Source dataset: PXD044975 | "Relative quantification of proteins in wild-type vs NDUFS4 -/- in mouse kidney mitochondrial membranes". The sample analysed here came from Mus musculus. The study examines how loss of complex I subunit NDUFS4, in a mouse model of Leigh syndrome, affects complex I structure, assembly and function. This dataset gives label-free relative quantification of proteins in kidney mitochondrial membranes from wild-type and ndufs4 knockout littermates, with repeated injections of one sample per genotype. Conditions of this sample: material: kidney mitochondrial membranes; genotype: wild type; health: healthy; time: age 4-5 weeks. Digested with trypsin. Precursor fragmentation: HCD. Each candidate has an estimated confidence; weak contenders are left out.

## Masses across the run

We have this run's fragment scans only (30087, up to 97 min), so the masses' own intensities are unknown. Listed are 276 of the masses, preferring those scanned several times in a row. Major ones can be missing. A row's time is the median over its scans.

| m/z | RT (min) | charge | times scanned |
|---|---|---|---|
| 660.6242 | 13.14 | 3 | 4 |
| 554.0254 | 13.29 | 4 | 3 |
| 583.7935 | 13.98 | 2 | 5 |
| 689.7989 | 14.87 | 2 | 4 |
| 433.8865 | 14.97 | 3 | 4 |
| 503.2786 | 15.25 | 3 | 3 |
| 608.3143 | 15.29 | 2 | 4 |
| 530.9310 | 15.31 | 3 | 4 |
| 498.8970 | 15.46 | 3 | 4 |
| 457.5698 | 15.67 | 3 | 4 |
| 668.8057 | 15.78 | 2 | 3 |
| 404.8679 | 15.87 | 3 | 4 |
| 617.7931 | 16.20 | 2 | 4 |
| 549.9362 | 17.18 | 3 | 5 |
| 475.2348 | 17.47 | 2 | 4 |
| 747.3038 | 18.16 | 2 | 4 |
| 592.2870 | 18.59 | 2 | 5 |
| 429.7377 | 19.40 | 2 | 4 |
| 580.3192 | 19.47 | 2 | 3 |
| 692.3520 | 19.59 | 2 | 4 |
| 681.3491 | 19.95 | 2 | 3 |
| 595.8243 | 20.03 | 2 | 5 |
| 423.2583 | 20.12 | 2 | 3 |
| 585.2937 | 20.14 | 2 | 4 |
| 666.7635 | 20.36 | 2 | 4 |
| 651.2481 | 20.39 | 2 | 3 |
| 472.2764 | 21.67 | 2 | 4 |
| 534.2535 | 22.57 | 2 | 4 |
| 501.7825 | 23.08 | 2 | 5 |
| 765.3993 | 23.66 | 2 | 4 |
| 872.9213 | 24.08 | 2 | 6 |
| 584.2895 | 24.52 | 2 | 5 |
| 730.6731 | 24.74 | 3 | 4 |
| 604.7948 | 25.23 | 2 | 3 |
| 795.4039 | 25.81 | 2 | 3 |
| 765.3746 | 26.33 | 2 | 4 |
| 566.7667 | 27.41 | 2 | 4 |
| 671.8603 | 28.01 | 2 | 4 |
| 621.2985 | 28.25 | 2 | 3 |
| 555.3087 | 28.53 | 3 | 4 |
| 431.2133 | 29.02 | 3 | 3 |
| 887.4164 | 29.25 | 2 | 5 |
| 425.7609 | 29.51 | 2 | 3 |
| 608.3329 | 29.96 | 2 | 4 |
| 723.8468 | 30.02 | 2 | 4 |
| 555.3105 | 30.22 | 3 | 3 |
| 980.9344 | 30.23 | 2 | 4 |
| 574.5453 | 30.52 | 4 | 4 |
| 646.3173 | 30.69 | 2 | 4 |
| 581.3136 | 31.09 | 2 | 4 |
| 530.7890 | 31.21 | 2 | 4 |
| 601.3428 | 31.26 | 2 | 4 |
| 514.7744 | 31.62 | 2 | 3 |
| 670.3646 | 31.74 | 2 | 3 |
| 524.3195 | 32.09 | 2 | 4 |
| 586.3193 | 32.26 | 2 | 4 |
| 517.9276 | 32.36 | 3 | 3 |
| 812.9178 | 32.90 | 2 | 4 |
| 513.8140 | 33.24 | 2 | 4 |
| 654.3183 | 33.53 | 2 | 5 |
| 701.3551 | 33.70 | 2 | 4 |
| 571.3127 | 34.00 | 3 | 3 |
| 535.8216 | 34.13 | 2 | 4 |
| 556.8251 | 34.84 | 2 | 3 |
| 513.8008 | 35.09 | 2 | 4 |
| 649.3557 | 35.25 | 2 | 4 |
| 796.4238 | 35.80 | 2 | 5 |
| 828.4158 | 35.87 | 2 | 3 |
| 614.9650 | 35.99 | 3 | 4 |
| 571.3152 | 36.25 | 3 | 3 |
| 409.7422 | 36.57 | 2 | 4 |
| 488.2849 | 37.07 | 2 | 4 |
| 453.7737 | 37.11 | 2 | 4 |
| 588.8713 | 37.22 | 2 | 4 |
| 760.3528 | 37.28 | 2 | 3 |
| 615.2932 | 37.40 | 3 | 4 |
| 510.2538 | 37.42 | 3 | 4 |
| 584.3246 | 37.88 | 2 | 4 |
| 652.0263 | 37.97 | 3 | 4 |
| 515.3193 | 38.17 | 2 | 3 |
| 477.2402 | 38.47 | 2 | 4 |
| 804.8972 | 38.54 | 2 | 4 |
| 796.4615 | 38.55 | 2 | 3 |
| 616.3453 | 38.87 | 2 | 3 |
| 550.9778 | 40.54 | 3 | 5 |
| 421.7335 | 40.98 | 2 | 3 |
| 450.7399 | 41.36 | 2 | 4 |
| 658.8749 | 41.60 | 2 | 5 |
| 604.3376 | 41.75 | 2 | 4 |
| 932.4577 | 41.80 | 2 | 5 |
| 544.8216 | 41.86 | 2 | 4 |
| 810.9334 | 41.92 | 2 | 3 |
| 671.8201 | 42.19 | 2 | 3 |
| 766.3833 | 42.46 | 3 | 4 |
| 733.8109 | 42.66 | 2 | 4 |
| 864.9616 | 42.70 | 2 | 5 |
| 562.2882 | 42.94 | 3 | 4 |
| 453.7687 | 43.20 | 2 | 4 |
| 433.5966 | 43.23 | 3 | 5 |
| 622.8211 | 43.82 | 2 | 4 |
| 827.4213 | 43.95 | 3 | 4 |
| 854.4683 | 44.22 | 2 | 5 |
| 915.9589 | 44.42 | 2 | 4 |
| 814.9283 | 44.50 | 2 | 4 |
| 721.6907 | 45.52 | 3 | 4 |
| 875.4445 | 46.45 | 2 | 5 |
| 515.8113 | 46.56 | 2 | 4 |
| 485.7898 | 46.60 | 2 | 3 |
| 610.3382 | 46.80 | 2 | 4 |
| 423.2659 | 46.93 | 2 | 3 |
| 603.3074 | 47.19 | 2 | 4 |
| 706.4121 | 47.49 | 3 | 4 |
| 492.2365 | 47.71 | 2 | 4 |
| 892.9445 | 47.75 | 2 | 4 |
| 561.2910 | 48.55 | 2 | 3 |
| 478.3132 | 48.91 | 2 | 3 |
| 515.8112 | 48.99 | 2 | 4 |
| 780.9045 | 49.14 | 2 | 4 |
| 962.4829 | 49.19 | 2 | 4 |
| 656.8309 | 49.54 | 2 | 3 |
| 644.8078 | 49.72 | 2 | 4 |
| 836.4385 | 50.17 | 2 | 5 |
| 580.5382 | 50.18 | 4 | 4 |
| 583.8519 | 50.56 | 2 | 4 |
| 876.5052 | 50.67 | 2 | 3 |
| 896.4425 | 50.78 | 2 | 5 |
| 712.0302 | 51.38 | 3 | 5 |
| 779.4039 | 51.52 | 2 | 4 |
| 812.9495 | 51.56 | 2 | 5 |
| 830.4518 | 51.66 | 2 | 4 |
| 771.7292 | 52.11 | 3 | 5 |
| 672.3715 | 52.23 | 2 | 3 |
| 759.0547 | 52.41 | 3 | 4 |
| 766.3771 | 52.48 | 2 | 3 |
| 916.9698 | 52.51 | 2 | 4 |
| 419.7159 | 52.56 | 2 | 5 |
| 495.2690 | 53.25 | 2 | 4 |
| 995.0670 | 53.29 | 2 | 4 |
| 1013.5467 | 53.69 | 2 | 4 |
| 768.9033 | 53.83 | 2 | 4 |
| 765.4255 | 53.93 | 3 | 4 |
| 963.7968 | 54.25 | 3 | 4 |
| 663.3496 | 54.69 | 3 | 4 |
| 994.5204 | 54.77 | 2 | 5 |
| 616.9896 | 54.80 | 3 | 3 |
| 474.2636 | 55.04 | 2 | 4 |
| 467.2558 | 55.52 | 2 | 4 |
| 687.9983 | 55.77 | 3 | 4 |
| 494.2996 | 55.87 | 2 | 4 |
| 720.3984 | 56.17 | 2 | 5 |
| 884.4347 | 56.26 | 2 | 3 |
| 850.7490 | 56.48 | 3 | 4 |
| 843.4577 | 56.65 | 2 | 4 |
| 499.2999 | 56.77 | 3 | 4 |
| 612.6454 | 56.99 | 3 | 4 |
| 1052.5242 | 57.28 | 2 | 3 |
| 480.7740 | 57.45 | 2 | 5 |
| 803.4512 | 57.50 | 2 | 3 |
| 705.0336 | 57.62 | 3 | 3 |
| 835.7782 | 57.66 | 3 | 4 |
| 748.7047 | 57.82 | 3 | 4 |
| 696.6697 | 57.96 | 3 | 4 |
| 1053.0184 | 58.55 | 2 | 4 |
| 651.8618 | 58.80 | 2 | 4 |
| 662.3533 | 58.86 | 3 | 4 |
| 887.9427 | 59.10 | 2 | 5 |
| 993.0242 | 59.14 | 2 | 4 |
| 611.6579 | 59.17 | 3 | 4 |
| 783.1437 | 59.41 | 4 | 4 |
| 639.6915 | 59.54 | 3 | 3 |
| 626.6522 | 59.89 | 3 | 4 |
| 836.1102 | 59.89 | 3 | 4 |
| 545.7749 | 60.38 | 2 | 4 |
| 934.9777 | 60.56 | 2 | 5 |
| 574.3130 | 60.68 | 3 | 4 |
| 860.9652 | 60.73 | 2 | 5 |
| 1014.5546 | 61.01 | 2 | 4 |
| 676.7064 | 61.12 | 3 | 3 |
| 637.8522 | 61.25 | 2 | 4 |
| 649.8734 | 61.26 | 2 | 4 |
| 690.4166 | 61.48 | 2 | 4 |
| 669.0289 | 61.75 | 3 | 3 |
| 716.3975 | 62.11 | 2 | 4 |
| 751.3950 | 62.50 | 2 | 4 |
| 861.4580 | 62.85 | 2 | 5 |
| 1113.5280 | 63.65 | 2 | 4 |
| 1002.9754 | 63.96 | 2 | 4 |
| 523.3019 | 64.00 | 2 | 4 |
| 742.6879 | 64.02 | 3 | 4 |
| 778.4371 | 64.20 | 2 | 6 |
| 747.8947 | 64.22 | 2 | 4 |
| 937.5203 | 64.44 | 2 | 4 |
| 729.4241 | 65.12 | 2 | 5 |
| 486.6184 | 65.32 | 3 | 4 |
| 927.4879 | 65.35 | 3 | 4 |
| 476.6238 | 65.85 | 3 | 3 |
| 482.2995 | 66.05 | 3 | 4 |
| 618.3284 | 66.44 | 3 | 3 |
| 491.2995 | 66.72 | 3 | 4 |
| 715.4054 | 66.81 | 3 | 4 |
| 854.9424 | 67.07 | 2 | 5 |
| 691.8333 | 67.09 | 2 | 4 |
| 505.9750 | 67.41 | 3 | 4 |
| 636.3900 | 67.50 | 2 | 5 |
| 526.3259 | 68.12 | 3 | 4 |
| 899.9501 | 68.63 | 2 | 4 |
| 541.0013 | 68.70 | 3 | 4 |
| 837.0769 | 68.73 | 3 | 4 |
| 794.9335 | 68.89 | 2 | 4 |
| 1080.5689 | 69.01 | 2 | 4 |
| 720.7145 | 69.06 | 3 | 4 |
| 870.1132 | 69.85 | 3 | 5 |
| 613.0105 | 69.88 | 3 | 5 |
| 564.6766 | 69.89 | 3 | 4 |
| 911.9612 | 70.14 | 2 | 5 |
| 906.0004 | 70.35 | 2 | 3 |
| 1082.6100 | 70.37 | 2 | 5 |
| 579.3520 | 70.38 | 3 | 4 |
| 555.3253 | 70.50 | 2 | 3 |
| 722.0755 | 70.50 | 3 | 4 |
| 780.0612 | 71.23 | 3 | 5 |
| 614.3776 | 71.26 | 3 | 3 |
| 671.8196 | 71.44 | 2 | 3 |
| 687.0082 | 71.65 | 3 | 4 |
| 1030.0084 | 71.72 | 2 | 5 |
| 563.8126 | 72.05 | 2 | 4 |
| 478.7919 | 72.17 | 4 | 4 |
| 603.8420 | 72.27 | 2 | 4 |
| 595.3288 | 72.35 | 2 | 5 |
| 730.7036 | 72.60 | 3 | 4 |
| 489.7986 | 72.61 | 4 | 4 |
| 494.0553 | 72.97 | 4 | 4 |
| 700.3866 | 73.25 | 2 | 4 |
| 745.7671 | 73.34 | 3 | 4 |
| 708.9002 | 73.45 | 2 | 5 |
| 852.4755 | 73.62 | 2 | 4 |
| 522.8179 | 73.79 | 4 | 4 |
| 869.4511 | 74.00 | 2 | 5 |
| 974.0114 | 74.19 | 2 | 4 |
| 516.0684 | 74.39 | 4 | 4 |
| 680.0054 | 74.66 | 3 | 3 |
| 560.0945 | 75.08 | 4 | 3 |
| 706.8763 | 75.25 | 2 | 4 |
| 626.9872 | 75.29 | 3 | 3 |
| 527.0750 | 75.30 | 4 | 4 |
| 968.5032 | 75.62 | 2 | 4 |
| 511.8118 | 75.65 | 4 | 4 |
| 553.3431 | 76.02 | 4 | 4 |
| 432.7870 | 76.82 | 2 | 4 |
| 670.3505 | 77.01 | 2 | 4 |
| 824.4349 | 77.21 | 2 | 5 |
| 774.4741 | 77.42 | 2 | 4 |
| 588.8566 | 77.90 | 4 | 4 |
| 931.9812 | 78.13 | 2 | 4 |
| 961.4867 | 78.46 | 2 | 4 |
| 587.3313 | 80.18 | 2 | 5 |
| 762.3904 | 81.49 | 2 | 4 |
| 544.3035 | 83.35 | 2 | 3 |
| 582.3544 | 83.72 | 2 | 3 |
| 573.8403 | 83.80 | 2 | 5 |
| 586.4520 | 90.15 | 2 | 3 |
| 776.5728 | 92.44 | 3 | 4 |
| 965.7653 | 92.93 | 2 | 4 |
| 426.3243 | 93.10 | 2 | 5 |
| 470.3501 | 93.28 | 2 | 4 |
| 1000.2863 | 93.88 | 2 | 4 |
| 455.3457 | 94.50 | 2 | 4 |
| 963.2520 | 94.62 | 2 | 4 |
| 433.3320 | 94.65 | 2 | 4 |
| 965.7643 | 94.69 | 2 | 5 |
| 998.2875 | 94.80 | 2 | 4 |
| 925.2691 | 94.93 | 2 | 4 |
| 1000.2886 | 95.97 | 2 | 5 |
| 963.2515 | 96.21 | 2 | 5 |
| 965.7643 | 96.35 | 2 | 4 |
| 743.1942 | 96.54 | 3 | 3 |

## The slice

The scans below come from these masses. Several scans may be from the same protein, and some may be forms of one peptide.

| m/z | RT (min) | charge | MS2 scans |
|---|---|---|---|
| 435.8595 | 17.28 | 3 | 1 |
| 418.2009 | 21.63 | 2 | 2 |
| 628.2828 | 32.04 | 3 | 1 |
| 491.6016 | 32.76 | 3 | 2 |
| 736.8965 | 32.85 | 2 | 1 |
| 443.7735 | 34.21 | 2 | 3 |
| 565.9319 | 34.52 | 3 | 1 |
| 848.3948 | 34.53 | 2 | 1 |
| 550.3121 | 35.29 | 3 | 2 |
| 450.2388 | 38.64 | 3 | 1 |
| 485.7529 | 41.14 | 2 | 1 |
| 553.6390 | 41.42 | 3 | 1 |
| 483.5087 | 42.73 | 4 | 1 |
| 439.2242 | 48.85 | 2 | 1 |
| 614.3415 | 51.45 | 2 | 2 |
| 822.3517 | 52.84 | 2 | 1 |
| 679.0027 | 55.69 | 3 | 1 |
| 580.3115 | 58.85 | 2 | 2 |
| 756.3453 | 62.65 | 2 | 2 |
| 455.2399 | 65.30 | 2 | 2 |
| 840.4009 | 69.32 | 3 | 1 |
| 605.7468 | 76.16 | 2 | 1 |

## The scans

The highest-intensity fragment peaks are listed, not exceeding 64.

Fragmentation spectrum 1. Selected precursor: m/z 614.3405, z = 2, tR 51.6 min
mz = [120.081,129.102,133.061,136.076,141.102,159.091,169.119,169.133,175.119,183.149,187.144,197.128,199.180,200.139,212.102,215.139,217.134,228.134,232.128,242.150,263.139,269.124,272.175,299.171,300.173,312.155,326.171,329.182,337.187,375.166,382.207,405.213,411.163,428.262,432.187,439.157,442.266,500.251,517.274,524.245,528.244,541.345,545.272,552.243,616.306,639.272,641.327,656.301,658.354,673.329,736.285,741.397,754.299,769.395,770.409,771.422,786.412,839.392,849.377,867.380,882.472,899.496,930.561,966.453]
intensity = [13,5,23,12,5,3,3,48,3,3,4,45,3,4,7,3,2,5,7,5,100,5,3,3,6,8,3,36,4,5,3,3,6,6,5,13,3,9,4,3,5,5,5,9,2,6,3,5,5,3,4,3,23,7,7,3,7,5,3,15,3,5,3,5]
Peaks accounted for: y1 (133.061) | y2 (232.128) | y3 (329.182) | y4 (442.266) | b4 (382.207) | b5 (545.272) | b6 (658.354) | b7 (786.412) | b8 (899.496) | y3-NH3 (312.155) | b5-NH3 (528.244) | b6-NH3 (641.327) | b8-NH3 (882.472) | a5 (517.274) | int(GPN) (269.124) | int(PNY) (375.166) | int(YLQ) (405.213) | int(GPNY) (432.187) | int(PNYLQ) (616.306) | imm(Y) (136.076)
Proposed peptides:
1. LGPNYLQIPVN, probability 99%
Source protein: Catalase (Cat, P24270)

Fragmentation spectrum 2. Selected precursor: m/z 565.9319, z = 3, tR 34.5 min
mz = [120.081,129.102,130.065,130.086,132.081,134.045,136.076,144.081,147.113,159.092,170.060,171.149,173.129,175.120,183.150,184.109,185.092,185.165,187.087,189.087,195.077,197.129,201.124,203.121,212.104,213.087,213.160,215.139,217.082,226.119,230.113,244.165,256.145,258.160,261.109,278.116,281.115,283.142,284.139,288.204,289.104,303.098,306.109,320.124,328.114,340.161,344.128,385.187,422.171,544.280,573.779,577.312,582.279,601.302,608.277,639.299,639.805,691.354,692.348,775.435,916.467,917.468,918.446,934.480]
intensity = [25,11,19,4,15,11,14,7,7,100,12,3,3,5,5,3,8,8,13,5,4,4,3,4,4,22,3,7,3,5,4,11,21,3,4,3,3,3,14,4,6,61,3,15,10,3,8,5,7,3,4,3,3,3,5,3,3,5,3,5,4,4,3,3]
Peaks accounted for: y1 (134.045) | y2 (320.124) | b2 (212.104) | b3 (340.161) | b6 (691.354) | b8 (934.480) | b10++ (573.779) | b11++ (639.299) | b2-NH3 (195.077) | b8-H2O (916.467) | a2 (184.109) | int(DPD) (328.114) | int(PDM) (344.128) | int(PQTHL) (577.312) | imm(W) (159.092) | b11++ M+1 (639.805) | b8-H2O M+1 (917.468)
Proposed peptides:
1. NPQTHLKDPDMVWD, probability 95%
Source protein: Catalase (Cat, P24270)

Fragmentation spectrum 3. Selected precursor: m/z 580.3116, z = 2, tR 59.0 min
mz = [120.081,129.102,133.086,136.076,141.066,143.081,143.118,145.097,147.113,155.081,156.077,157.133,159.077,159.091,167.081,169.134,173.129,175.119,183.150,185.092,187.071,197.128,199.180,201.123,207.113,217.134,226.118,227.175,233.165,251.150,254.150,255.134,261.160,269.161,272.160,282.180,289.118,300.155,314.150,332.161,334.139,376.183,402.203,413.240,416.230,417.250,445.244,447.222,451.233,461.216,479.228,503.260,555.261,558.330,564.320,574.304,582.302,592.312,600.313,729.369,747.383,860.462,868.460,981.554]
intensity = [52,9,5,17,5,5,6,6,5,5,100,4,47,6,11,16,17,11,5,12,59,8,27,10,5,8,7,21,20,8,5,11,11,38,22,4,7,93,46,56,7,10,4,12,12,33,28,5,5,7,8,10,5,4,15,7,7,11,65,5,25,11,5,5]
Peaks accounted for: y1 (156.077) | y2 (269.161) | y3 (416.230) | y4 (503.260) | y5 (600.313) | y6 (747.383) | y7 (860.462) | b2 (187.071) | b3 (300.155) | b4 (413.240) | y2-H2O (251.150) | y5-H2O (582.302) | y6-H2O (729.369) | a2 (159.077) | a3 (272.160) | int(PS-H2O) (167.081) | int(PS) (185.092) | int(IL-CO) (199.180) | int(IL) (227.175) | int(LF-CO) (233.165) | int(LF) (261.160) | int(FPS-H2O) (314.150) | int(FPS) (332.161) | int(LFPS) (445.244) | int(FPSF) (479.228) | imm(F) (120.081)
Proposed peptides:
1. DAILFPSFIH, probability 50%
2. DALLFPSFIH, probability 50%
Source protein: Catalase (Cat, P24270)

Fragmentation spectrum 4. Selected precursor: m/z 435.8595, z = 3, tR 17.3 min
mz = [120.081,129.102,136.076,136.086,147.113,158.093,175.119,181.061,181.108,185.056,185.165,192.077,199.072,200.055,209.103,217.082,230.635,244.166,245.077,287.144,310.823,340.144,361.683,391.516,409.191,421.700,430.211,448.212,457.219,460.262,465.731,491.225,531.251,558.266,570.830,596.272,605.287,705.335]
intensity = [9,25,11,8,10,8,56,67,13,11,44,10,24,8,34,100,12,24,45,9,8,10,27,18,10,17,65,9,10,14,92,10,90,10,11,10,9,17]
Peaks accounted for: y1 (175.119) | y3 (460.262) | y3++ (230.635) | y5++ (361.683) | y6++ (430.211) | y7++ (465.731) | y7+++ (310.823) | y8++ (531.251) | b2 (245.077) | y1-NH3 (158.093) | y4-NH3 (558.266) | y5-NH3 (705.335) | y6-NH3++ (421.700) | y7-NH3++ (457.219) | a2 (217.082) | int(AH-CO) (181.108) | int(AH) (209.103) | int(MAH) (340.144) | imm(F) (120.081)
Proposed peptides:
1. DEMAHFDRER, probability 99%
Source protein: Catalase (Cat, P24270)

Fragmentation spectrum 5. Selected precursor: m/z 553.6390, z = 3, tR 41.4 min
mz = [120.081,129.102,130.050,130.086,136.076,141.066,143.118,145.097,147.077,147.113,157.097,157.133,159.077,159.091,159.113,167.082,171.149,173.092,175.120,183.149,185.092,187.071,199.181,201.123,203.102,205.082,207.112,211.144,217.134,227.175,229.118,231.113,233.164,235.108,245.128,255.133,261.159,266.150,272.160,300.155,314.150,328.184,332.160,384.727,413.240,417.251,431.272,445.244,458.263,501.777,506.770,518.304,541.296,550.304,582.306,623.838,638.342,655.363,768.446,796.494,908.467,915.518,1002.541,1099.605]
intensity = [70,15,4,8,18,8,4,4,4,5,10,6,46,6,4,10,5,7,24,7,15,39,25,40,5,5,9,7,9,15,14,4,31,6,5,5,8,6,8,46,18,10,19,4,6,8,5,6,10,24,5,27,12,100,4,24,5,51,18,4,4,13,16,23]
Peaks accounted for: y1 (175.120) | y3 (431.272) | y4 (518.304) | y5 (655.363) | y5++ (328.184) | y6 (768.446) | y6++ (384.727) | y7 (915.518) | y7++ (458.263) | y8 (1002.541) | y8++ (501.777) | y9 (1099.605) | y9++ (550.304) | y10++ (623.838) | b2 (187.071) | b3 (300.155) | b4 (413.240) | y5-NH3 (638.342) | y9-H2O++ (541.296) | a2 (159.077) | a3 (272.160) | int(PS-CO) (157.097) | int(PS-H2O) (167.082) | int(PS) (185.092) | int(IL-CO) (199.181) | int(SF-CO) (207.112) | int(FP-CO) (217.134) | int(IL) (227.175) | int(LF-CO) (233.164) | int(SF) (235.108) | int(FP) (245.128) | int(LF) (261.159) | int(FPS-H2O) (314.150) | int(FPS) (332.160) | int(LFPS) (445.244) | int(PSFIH) (582.306) | imm(F) (120.081)
Proposed peptides:
1. DAILFPSFIHSQKR, probability 50%
2. DALLFPSFIHSQKR, probability 50%
Source protein: Catalase (Cat, P24270)

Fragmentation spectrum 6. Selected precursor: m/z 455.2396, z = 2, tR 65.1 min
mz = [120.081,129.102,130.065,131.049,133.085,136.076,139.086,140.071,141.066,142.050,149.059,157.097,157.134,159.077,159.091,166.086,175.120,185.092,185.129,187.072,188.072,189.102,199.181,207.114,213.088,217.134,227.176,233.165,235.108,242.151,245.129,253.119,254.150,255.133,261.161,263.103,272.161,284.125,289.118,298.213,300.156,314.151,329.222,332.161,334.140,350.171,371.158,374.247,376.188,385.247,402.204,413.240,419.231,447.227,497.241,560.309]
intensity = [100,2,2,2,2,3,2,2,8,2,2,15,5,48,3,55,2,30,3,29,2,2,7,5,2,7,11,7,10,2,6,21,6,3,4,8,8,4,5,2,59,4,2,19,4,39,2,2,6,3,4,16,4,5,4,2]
Peaks accounted for: y1 (166.086) | y2 (253.119) | y3 (350.171) | y4 (497.241) | b2 (187.072) | b3 (300.156) | b4 (413.240) | b5 (560.309) | y2-H2O (235.108) | y3-H2O (332.161) | a2 (159.077) | a3 (272.161) | a4 (385.247) | int(PS-CO) (157.097) | int(AI-CO) (157.134) | int(PS) (185.092) | int(AI) (185.129) | int(IL-CO) (199.181) | int(FP-CO) (217.134) | int(IL) (227.176) | int(LF-CO) (233.165) | int(FP) (245.129) | int(LF) (261.161) | int(AIL) (298.213) | int(ILF) (374.247) | imm(F) (120.081)
Proposed peptides:
1. DAILFPSF, probability 50%
2. DALLFPSF, probability 50%
Source protein: Catalase (Cat, P24270)

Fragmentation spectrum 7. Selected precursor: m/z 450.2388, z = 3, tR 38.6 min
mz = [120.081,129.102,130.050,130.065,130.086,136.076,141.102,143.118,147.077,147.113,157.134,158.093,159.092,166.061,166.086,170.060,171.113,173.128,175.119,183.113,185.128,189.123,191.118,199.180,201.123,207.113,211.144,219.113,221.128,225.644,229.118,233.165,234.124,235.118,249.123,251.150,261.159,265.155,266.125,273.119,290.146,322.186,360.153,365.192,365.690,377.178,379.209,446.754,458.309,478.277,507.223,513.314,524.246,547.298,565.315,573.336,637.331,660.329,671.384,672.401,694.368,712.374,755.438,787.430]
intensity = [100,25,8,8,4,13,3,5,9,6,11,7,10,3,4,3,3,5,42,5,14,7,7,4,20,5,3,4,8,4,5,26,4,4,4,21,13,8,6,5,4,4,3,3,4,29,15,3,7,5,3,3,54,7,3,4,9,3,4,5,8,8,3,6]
Peaks accounted for: y1 (175.119) | y2 (290.146) | y3 (377.178) | y4 (524.246) | y5 (637.331) | b2 (251.150) | b3 (379.209) | b4 (478.277) | b6 (712.374) | y1-NH3 (158.093) | y2-NH3 (273.119) | y3-NH3 (360.153) | y4-NH3 (507.223) | b5-H2O (547.298) | b6-H2O (694.368) | int(FL-CO) (233.165) | int(FL) (261.159) | int(HQ) (266.125) | int(HQV) (365.192) | imm(F) (120.081)
Proposed peptides:
1. LHQVSFLFSDR, probability 99%
Source protein: Catalase (Cat, P24270)

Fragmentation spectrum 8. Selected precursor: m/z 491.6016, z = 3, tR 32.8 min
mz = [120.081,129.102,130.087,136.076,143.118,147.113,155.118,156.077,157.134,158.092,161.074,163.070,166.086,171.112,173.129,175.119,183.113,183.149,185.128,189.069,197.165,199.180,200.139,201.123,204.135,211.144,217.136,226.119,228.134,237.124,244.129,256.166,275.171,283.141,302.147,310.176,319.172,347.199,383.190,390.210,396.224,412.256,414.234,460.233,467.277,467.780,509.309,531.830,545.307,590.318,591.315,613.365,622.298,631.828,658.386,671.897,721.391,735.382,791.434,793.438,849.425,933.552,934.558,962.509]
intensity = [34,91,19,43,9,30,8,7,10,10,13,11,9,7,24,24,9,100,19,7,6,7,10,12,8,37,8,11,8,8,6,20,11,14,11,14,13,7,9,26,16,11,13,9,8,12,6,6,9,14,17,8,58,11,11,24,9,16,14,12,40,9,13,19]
Peaks accounted for: y1 (175.119) | y3 (319.172) | y4 (390.210) | y6 (622.298) | y7 (735.382) | y8 (849.425) | y9 (962.509) | y12++ (631.828) | b2 (211.144) | b4 (383.190) | y1-NH3 (158.092) | y3-NH3 (302.147) | y5-H2O++ (237.124) | b7-NH3 (721.391) | a2 (183.149) | int(IGDK) (414.234)
Proposed peptides:
1. PIGDKLNIMTAGSR, probability 99%
Source protein: Catalase (Cat, P24270)

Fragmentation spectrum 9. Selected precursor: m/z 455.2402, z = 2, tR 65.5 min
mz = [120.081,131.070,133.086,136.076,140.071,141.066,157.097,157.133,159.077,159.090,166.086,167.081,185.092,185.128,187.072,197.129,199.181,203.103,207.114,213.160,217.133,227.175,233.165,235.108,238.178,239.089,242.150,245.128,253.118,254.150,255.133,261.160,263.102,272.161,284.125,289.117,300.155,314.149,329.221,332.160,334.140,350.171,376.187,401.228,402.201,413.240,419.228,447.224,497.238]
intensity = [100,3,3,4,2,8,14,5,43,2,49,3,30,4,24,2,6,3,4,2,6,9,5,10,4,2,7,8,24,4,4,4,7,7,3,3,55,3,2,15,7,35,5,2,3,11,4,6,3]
Peaks accounted for: y1 (166.086) | y2 (253.118) | y3 (350.171) | y4 (497.238) | b2 (187.072) | b3 (300.155) | b4 (413.240) | y2-H2O (235.108) | y3-H2O (332.160) | a2 (159.077) | a3 (272.161) | int(PS-CO) (157.097) | int(AI-CO) (157.133) | int(PS-H2O) (167.081) | int(PS) (185.092) | int(AI) (185.128) | int(IL-CO) (199.181) | int(FP-CO) (217.133) | int(IL) (227.175) | int(LF-CO) (233.165) | int(FP) (245.128) | int(LF) (261.160) | imm(F) (120.081)
Proposed peptides:
1. DAILFPSF, probability 50%
2. DALLFPSF, probability 50%
Source protein: Catalase (Cat, P24270)

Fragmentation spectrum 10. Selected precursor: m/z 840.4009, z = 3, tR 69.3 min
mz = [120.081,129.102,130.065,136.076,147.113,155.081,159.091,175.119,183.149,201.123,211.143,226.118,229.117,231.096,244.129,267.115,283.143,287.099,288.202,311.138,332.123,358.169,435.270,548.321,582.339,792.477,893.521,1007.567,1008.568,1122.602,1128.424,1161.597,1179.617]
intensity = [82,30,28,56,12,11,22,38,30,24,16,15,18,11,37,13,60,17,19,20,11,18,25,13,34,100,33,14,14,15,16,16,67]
Peaks accounted for: y1 (175.119) | y2 (288.202) | y3 (435.270) | y4 (582.339) | y6 (792.477) | y7 (893.521) | y8 (1007.567) | y9 (1122.602) | y10 (1179.617) | b2 (311.138) | b9 (1128.424) | y10-H2O (1161.597) | a2 (283.143) | int(PI-CO) (183.149) | int(DL-CO) (201.123) | int(PI) (211.143) | int(DL) (229.117) | int(TE) (231.096) | int(DGN) (287.099) | imm(F) (120.081) | imm(Y) (136.076) | imm(W) (159.091) | y8 M+1 (1008.568)
Proposed peptides:
1. FYTEDGNWDLVGN[+0.9840]NTPIFFIR, probability 95%
Source protein: Catalase (Cat, P24270)

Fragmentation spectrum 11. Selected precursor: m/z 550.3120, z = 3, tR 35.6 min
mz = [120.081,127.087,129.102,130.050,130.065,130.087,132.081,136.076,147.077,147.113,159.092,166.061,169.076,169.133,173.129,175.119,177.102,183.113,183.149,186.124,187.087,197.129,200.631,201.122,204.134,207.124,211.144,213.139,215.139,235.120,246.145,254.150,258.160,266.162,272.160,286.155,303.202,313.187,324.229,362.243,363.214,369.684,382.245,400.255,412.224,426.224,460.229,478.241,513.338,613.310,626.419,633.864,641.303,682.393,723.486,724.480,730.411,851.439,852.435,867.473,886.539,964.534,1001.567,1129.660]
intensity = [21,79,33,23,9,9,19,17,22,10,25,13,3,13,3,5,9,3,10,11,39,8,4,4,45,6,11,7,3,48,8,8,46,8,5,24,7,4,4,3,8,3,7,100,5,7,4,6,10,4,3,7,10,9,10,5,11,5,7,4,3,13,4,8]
Peaks accounted for: y1 (147.113) | y2 (204.134) | y3 (303.202) | y4 (400.255) | y4++ (200.631) | y5 (513.338) | y6 (626.419) | y7++ (362.243) | y8 (886.539) | y9 (1001.567) | y10 (1129.660) | y11++ (633.864) | y12++ (682.393) | b2 (286.155) | y1-H2O (129.102) | y1-NH3 (130.087) | y2-H2O (186.124) | y4-H2O (382.245) | a2 (258.160) | int(PVG) (254.150) | int(PLI) (324.229) | int(PHK) (363.214) | int(PHKD) (478.241) | int(PHKDY) (641.303) | imm(Y) (136.076) | imm(W) (159.092)
Proposed peptides:
1. VWPHKDYPLIPVGK, probability 99%
Source protein: Catalase (Cat, P24270)

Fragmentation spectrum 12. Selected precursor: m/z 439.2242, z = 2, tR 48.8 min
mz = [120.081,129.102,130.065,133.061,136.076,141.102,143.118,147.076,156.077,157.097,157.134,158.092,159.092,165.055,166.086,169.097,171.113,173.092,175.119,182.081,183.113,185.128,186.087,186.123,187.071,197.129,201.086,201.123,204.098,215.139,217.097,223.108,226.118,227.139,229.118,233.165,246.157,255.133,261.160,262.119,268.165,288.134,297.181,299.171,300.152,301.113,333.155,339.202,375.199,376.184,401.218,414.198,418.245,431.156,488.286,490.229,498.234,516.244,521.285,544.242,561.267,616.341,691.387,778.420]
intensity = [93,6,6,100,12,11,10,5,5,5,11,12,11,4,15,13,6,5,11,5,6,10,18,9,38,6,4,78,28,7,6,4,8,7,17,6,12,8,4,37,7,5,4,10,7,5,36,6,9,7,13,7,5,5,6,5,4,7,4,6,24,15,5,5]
Peaks accounted for: y1 (133.061) | y2 (204.098) | b2 (229.118) | b3 (376.184) | b4 (490.229) | b5 (561.267) | y2-H2O (186.087) | y2-NH3 (187.071) | y3-H2O (299.171) | y3-NH3 (300.152) | b5-NH3 (544.242) | a2 (201.123) | int(AI-CO) (157.134) | int(AI) (185.128) | int(LF-CO) (233.165) | int(LF) (261.160) | int(FN) (262.119) | int(FNA) (333.155) | imm(F) (120.081)
Proposed peptides:
1. DLFNAIAN, probability 99%
Source protein: Catalase (Cat, P24270)

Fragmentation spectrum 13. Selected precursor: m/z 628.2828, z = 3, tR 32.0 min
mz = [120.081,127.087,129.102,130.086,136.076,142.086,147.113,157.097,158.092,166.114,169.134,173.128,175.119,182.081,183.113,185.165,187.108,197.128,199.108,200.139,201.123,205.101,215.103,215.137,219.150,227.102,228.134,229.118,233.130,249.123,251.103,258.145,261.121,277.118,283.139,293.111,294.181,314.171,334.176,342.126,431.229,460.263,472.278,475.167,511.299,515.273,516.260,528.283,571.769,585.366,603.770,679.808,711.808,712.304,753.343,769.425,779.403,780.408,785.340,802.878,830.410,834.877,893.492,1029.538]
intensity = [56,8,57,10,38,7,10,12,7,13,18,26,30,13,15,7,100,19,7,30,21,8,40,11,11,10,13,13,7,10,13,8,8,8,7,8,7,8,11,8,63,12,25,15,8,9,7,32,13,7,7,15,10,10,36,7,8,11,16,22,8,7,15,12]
Peaks accounted for: y1 (175.119) | y3 (460.263) | y9++ (603.770) | y11++ (711.808) | y12++ (785.340) | y13++ (834.877) | b2 (215.103) | b3 (314.171) | y1-NH3 (158.092) | y9-CH4SO++ (571.769) | y11-CH4SO++ (679.808) | y12-CH4SO++ (753.343) | y13-CH4SO++ (802.878) | a2 (187.108) | imm(F) (120.081) | y11++ M+1 (712.304)
Proposed peptides:
1. DVVFTDEM[+15.9949]AHFDRER, probability 75%
Source protein: Catalase (Cat, P24270), if the peptide is right

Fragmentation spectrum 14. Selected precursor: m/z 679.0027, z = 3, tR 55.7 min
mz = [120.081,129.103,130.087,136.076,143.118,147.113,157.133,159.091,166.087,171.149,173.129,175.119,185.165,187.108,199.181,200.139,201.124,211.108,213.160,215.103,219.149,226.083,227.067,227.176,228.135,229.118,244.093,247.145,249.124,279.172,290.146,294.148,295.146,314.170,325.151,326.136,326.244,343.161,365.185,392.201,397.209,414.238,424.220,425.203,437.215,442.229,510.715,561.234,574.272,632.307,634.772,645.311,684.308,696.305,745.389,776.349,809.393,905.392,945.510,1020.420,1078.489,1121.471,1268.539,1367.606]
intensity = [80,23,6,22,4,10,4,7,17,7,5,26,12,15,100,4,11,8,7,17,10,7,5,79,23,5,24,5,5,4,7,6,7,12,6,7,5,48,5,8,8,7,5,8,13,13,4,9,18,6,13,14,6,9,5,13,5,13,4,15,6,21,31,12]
Peaks accounted for: y1 (175.119) | y2 (290.146) | y3 (437.215) | y4 (574.272) | y5 (645.311) | y6 (776.349) | y7 (905.392) | y8 (1020.420) | y8++ (510.715) | y9 (1121.471) | y9++ (561.234) | y10 (1268.539) | y10++ (634.772) | y11 (1367.606) | y11++ (684.308) | b2 (227.176) | b3 (326.244) | a2 (199.181) | int(LV-CO) (185.165) | int(DV-CO) (187.108) | int(VQ-CO) (200.139) | int(LV) (213.160) | int(DV) (215.103) | int(VF-CO) (219.149) | int(VQ) (228.135) | int(QD) (244.093) | int(VF) (247.145) | int(FT) (249.124) | int(DVV) (314.170) | int(VQD) (343.161) | int(VQDV) (442.229) | imm(F) (120.081)
Proposed peptides:
1. LLVQDVVFTDEMAHFDR, probability 99%
Source protein: Catalase (Cat, P24270)

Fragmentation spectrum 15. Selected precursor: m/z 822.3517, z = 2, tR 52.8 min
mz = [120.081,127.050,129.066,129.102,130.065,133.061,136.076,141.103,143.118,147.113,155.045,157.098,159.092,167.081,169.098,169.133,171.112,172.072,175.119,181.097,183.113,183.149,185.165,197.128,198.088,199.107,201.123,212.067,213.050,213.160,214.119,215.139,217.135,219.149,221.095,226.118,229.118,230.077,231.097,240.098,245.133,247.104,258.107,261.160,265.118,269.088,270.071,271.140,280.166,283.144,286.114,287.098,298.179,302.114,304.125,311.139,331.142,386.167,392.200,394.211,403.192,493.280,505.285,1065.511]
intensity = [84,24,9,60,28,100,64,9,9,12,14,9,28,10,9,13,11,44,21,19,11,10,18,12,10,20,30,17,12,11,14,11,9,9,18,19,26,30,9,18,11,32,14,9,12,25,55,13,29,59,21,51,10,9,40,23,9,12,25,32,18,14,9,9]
Compared with scan 10, this peptide measures about 875.49 Da lighter. Shared peaks include that scan's b2. Moved by the same mass: that scan's y9 to 247.104 (y2 here), y10 to 304.125 (y3 here).
Peaks accounted for: y1 (133.061) | y2 (247.104) | y3 (304.125) | y4 (403.192) | b2 (311.139) | y2-NH3 (230.077) | y3-H2O (286.114) | y3-NH3 (287.098) | y4-NH3 (386.167) | a2 (283.144) | int(VGN) (271.140) | imm(F) (120.081) | imm(Y) (136.076) | imm(W) (159.092)
Proposed peptides:
1. FYTEDGNWDLVGNN, probability 90%
Source protein: Catalase (Cat, P24270)

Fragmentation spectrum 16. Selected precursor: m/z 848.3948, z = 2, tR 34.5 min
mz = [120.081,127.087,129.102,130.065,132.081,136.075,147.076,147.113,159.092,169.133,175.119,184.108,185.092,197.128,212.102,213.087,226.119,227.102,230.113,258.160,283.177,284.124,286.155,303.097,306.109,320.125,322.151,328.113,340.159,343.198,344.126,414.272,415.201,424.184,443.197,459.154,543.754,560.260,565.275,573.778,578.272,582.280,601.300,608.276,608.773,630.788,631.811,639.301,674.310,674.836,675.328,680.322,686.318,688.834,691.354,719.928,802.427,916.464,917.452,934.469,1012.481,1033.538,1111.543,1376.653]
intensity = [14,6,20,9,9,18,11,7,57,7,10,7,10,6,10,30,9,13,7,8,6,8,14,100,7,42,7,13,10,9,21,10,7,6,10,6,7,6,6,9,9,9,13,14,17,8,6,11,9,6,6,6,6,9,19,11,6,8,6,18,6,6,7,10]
Same neutral mass as scan 2, in a different charge state and at about the same time. The peaks in common include scan 2's b2, b3, b6, b8, b10++, b11++ and y2.
Peaks accounted for: y2 (320.125) | b2 (212.102) | b3 (340.159) | b5 (578.272) | b6 (691.354) | b8 (934.469) | b10++ (573.778) | b11++ (639.301) | b12 (1376.653) | b12++ (688.834) | b3-H2O (322.151) | b4-NH3 (424.184) | b5-H2O (560.260) | b7-NH3 (802.427) | b8-H2O (916.464) | b8-NH3 (917.452) | b10-NH3++ (565.275) | b11-NH3++ (630.788) | b12-NH3++ (680.322) | a2 (184.108) | int(DPD) (328.113) | int(PDM) (344.126) | int(PDMV) (443.197) | int(DPDM) (459.154) | imm(W) (159.092)
Proposed peptides:
1. NPQTHLKDPDMVWD, probability 99%
Source protein: Catalase (Cat, P24270)

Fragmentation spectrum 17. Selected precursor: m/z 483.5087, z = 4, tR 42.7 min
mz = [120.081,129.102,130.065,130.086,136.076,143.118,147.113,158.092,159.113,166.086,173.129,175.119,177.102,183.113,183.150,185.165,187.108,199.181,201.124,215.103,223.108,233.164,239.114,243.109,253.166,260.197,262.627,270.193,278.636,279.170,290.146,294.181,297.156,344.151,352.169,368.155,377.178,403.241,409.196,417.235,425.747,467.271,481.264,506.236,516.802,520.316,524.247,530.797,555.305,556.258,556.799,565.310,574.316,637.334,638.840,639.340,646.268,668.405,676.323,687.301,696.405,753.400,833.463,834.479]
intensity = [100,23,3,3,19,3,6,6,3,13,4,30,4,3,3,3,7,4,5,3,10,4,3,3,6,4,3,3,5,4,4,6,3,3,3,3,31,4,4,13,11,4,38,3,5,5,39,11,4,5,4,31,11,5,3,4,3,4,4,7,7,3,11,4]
Compared with scan 7, the neutral mass is about 582.31 Da heavier. Recurring here: that scan's y1, y2, y3, y4 and y5. Moved by the same mass: scan 7's b2 to 833.463 (b7 here).
Peaks accounted for: y1 (175.119) | y2 (290.146) | y3 (377.178) | y4 (524.247) | y4++ (262.627) | y5 (637.334) | b2 (270.193) | b6 (696.405) | b7 (833.463) | b7++ (417.235) | b8++ (481.264) | b9++ (530.797) | b10++ (574.316) | y1-NH3 (158.092) | y4-H2O (506.236) | b2-NH3 (253.166) | b5-H2O (565.310) | b11-H2O++ (638.840) | b11-NH3++ (639.340) | a6 (668.405) | int(VS-CO) (159.113) | int(SL-CO) (173.129) | int(SL-H2O) (183.113) | int(VS) (187.108) | int(SL) (201.124) | imm(F) (120.081)
Proposed peptides:
1. LRPESLHQVSFLFSDR, probability 99%
Source protein: Catalase (Cat, P24270)

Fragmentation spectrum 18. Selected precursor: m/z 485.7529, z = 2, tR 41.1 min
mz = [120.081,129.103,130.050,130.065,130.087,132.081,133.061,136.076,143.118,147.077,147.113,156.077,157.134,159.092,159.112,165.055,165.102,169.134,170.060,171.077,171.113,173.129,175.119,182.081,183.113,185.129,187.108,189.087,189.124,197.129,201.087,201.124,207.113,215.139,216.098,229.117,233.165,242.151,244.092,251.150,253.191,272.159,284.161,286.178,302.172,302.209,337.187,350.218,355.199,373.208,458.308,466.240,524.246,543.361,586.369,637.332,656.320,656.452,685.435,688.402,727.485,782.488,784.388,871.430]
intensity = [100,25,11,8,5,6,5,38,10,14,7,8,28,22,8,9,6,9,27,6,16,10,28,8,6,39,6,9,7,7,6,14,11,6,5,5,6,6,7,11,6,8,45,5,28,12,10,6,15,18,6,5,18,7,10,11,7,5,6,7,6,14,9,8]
Relative to scan 7, this peptide measures about 378.20 Da lighter. The peaks in common include scan 7's y1, y4 and y5.
Peaks accounted for: y1 (175.119) | y4 (524.246) | y5 (637.332) | y7 (871.430) | b2 (187.108) | a2 (159.112) | imm(F) (120.081)
Proposed peptides:
1. VSFLFSDR, probability 80%
Source protein: Catalase (Cat, P24270), if the peptide is right

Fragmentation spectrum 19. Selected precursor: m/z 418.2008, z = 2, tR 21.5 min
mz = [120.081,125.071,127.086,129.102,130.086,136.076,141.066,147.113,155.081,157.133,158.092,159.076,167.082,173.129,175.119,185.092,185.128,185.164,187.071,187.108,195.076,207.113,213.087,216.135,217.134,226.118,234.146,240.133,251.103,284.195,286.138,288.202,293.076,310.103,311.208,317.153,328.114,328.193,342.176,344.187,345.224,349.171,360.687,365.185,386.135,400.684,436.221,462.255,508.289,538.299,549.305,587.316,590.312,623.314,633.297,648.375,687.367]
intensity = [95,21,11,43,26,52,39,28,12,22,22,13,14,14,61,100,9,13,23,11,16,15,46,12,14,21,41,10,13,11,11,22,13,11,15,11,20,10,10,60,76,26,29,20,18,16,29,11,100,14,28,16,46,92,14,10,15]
Peaks accounted for: y1 (175.119) | y2 (288.202) | y3 (345.224) | y4 (508.289) | y5 (623.314) | y6++ (360.687) | b2 (213.087) | b3 (328.114) | y1-NH3 (158.092) | b2-H2O (195.076) | b3-H2O (310.103) | a2 (185.092) | imm(Y) (136.076)
Proposed peptides:
1. DPDYGLR, probability 99%
Source protein: Catalase (Cat, P24270)

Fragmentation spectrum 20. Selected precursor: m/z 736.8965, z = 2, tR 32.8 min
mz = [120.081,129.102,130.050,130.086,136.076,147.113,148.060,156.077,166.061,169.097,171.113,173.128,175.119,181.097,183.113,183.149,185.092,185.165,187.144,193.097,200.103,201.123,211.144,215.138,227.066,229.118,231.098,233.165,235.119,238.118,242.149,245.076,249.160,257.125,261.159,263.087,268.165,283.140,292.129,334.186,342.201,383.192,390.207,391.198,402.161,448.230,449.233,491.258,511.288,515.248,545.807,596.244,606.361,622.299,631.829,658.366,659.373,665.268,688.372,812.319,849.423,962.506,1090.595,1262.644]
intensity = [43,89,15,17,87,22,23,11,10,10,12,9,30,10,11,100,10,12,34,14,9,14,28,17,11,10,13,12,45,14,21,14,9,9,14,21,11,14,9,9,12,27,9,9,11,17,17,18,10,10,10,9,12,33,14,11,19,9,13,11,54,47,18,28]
The same neutral mass as scan 8, at another charge and at about the same time. The peaks in common include that scan's b2, b4, y1, y4, y6, y8, y9 and y12++.
Peaks accounted for: y1 (175.119) | y4 (390.207) | y5 (491.258) | y6 (622.299) | y8 (849.423) | y9 (962.506) | y10 (1090.595) | y10++ (545.807) | y12 (1262.644) | y12++ (631.829) | y13++ (688.372) | b2 (211.144) | b3 (268.165) | b4 (383.192) | b5 (511.288) | b6-H2O (606.361) | a2 (183.149)
Proposed peptides:
1. PIGDKLNIMTAGSR, probability 99%
Source protein: Catalase (Cat, P24270)

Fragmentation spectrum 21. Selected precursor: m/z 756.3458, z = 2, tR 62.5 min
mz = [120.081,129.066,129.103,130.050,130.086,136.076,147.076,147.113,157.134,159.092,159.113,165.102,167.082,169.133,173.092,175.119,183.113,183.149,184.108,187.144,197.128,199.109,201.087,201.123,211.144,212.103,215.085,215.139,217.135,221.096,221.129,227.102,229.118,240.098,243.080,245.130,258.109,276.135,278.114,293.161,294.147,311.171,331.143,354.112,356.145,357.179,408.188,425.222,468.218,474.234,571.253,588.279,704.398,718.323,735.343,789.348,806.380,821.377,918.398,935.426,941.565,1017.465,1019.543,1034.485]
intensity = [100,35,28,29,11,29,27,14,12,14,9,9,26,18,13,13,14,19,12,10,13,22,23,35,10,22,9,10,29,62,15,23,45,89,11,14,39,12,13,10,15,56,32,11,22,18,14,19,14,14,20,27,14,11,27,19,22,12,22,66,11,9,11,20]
Peaks accounted for: y2 (221.096) | b2 (212.103) | b3 (311.171) | b4 (425.222) | b5 (588.279) | b6 (735.343) | b7 (806.380) | b8 (935.426) | b9 (1034.485) | y3-H2O (331.143) | b3-H2O (293.161) | b3-NH3 (294.147) | b4-NH3 (408.188) | b5-NH3 (571.253) | b6-NH3 (718.323) | b7-NH3 (789.348) | b8-NH3 (918.398) | b9-NH3 (1017.465) | a2 (184.108) | int(VEQ) (357.179) | int(PVNY) (474.234) | imm(F) (120.081) | imm(Y) (136.076)
Proposed peptides:
1. NPVNYFAEVEQMA, probability 99%
Source protein: Catalase (Cat, P24270)

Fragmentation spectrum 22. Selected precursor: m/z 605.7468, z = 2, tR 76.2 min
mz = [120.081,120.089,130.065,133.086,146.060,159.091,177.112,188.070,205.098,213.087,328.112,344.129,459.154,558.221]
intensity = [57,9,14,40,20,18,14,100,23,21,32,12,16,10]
Peaks accounted for: y1 (205.098) | b2 (213.087) | b3 (328.112) | b4 (459.154) | b5 (558.221) | int(PDM) (344.129) | imm(F) (120.081) | imm(W) (159.091)
Proposed peptides:
1. DPDMVWDFW, probability 99%
Source protein: Catalase (Cat, P24270)

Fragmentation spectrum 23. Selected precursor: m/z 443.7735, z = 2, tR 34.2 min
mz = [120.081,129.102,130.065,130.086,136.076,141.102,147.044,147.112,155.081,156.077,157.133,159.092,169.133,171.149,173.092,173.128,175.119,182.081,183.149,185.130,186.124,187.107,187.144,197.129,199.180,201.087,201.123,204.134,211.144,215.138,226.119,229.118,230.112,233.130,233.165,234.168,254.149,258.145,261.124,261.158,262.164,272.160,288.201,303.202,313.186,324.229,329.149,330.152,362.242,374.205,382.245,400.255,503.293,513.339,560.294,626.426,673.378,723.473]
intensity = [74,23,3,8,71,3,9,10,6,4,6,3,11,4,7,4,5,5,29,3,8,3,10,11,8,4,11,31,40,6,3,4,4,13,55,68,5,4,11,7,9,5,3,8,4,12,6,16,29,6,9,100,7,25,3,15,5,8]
Against scan 11, the neutral mass is about 762.38 Da lighter. Shared peaks include that scan's y1, y2, y3, y4, y5, y6 and y7++.
Peaks accounted for: y1 (147.112) | y2 (204.134) | y3 (303.202) | y4 (400.255) | y5 (513.339) | y6 (626.426) | y7 (723.473) | y7++ (362.242) | b2 (261.124) | b3 (374.205) | y1-H2O (129.102) | y1-NH3 (130.086) | y2-H2O (186.124) | y2-NH3 (187.107) | y4-H2O (382.245) | a2 (233.130) | int(PVG) (254.149) | int(PLI) (324.229) | imm(Y) (136.076)
Proposed peptides:
1. YPLIPVGK, probability 99%
Source protein: Catalase (Cat, P24270)

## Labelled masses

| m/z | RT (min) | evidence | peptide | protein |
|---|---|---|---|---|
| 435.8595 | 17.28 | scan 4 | DEMAHFDRER | Cat |
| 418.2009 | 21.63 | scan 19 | DPDYGLR | Cat |
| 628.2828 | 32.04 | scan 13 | DVVFTDEM[+15.9949]AHFDRER (uncertain) | Cat, if the peptide is right |
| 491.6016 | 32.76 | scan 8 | PIGDKLNIMTAGSR | Cat |
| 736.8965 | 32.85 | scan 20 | PIGDKLNIMTAGSR | Cat |
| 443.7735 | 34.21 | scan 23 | YPLIPVGK | Cat |
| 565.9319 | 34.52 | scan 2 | NPQTHLKDPDMVWD | Cat |
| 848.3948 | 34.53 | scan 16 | NPQTHLKDPDMVWD | Cat |
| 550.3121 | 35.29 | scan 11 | VWPHKDYPLIPVGK | Cat |
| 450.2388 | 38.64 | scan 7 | LHQVSFLFSDR | Cat |
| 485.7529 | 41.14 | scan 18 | VSFLFSDR (uncertain) | Cat, if the peptide is right |
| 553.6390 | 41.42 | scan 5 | DAILFPSFIHSQKR (I or L uncertain) | Cat |
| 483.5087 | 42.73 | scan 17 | LRPESLHQVSFLFSDR | Cat |
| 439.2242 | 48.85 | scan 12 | DLFNAIAN | Cat |
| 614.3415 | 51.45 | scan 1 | LGPNYLQIPVN | Cat |
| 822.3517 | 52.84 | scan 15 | FYTEDGNWDLVGNN | Cat |
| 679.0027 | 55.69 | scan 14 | LLVQDVVFTDEMAHFDR | Cat |
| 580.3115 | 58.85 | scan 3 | DAILFPSFIH (I or L uncertain) | Cat |
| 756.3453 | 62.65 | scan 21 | NPVNYFAEVEQMA | Cat |
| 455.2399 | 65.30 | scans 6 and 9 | DAILFPSF (I or L uncertain) | Cat |
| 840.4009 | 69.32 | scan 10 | FYTEDGNWDLVGN[+0.9840]NTPIFFIR | Cat |
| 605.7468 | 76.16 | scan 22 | DPDMVWDFW | Cat |

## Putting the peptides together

- Scans 1, 2, 3, 4, 5, 6, 7, 8, 9, 10, 11, 12, 14, 15, 16, 17, 19, 20, 21, 22 and 23: 18 peptides of Catalase (Cat, P24270). These scans cover residues 34-47, 50-68, 136-186, 188-203, 257-271, 302-315, 321-333 and 366-376 of its 527 residues. Scans 13 and 18 may belong here too.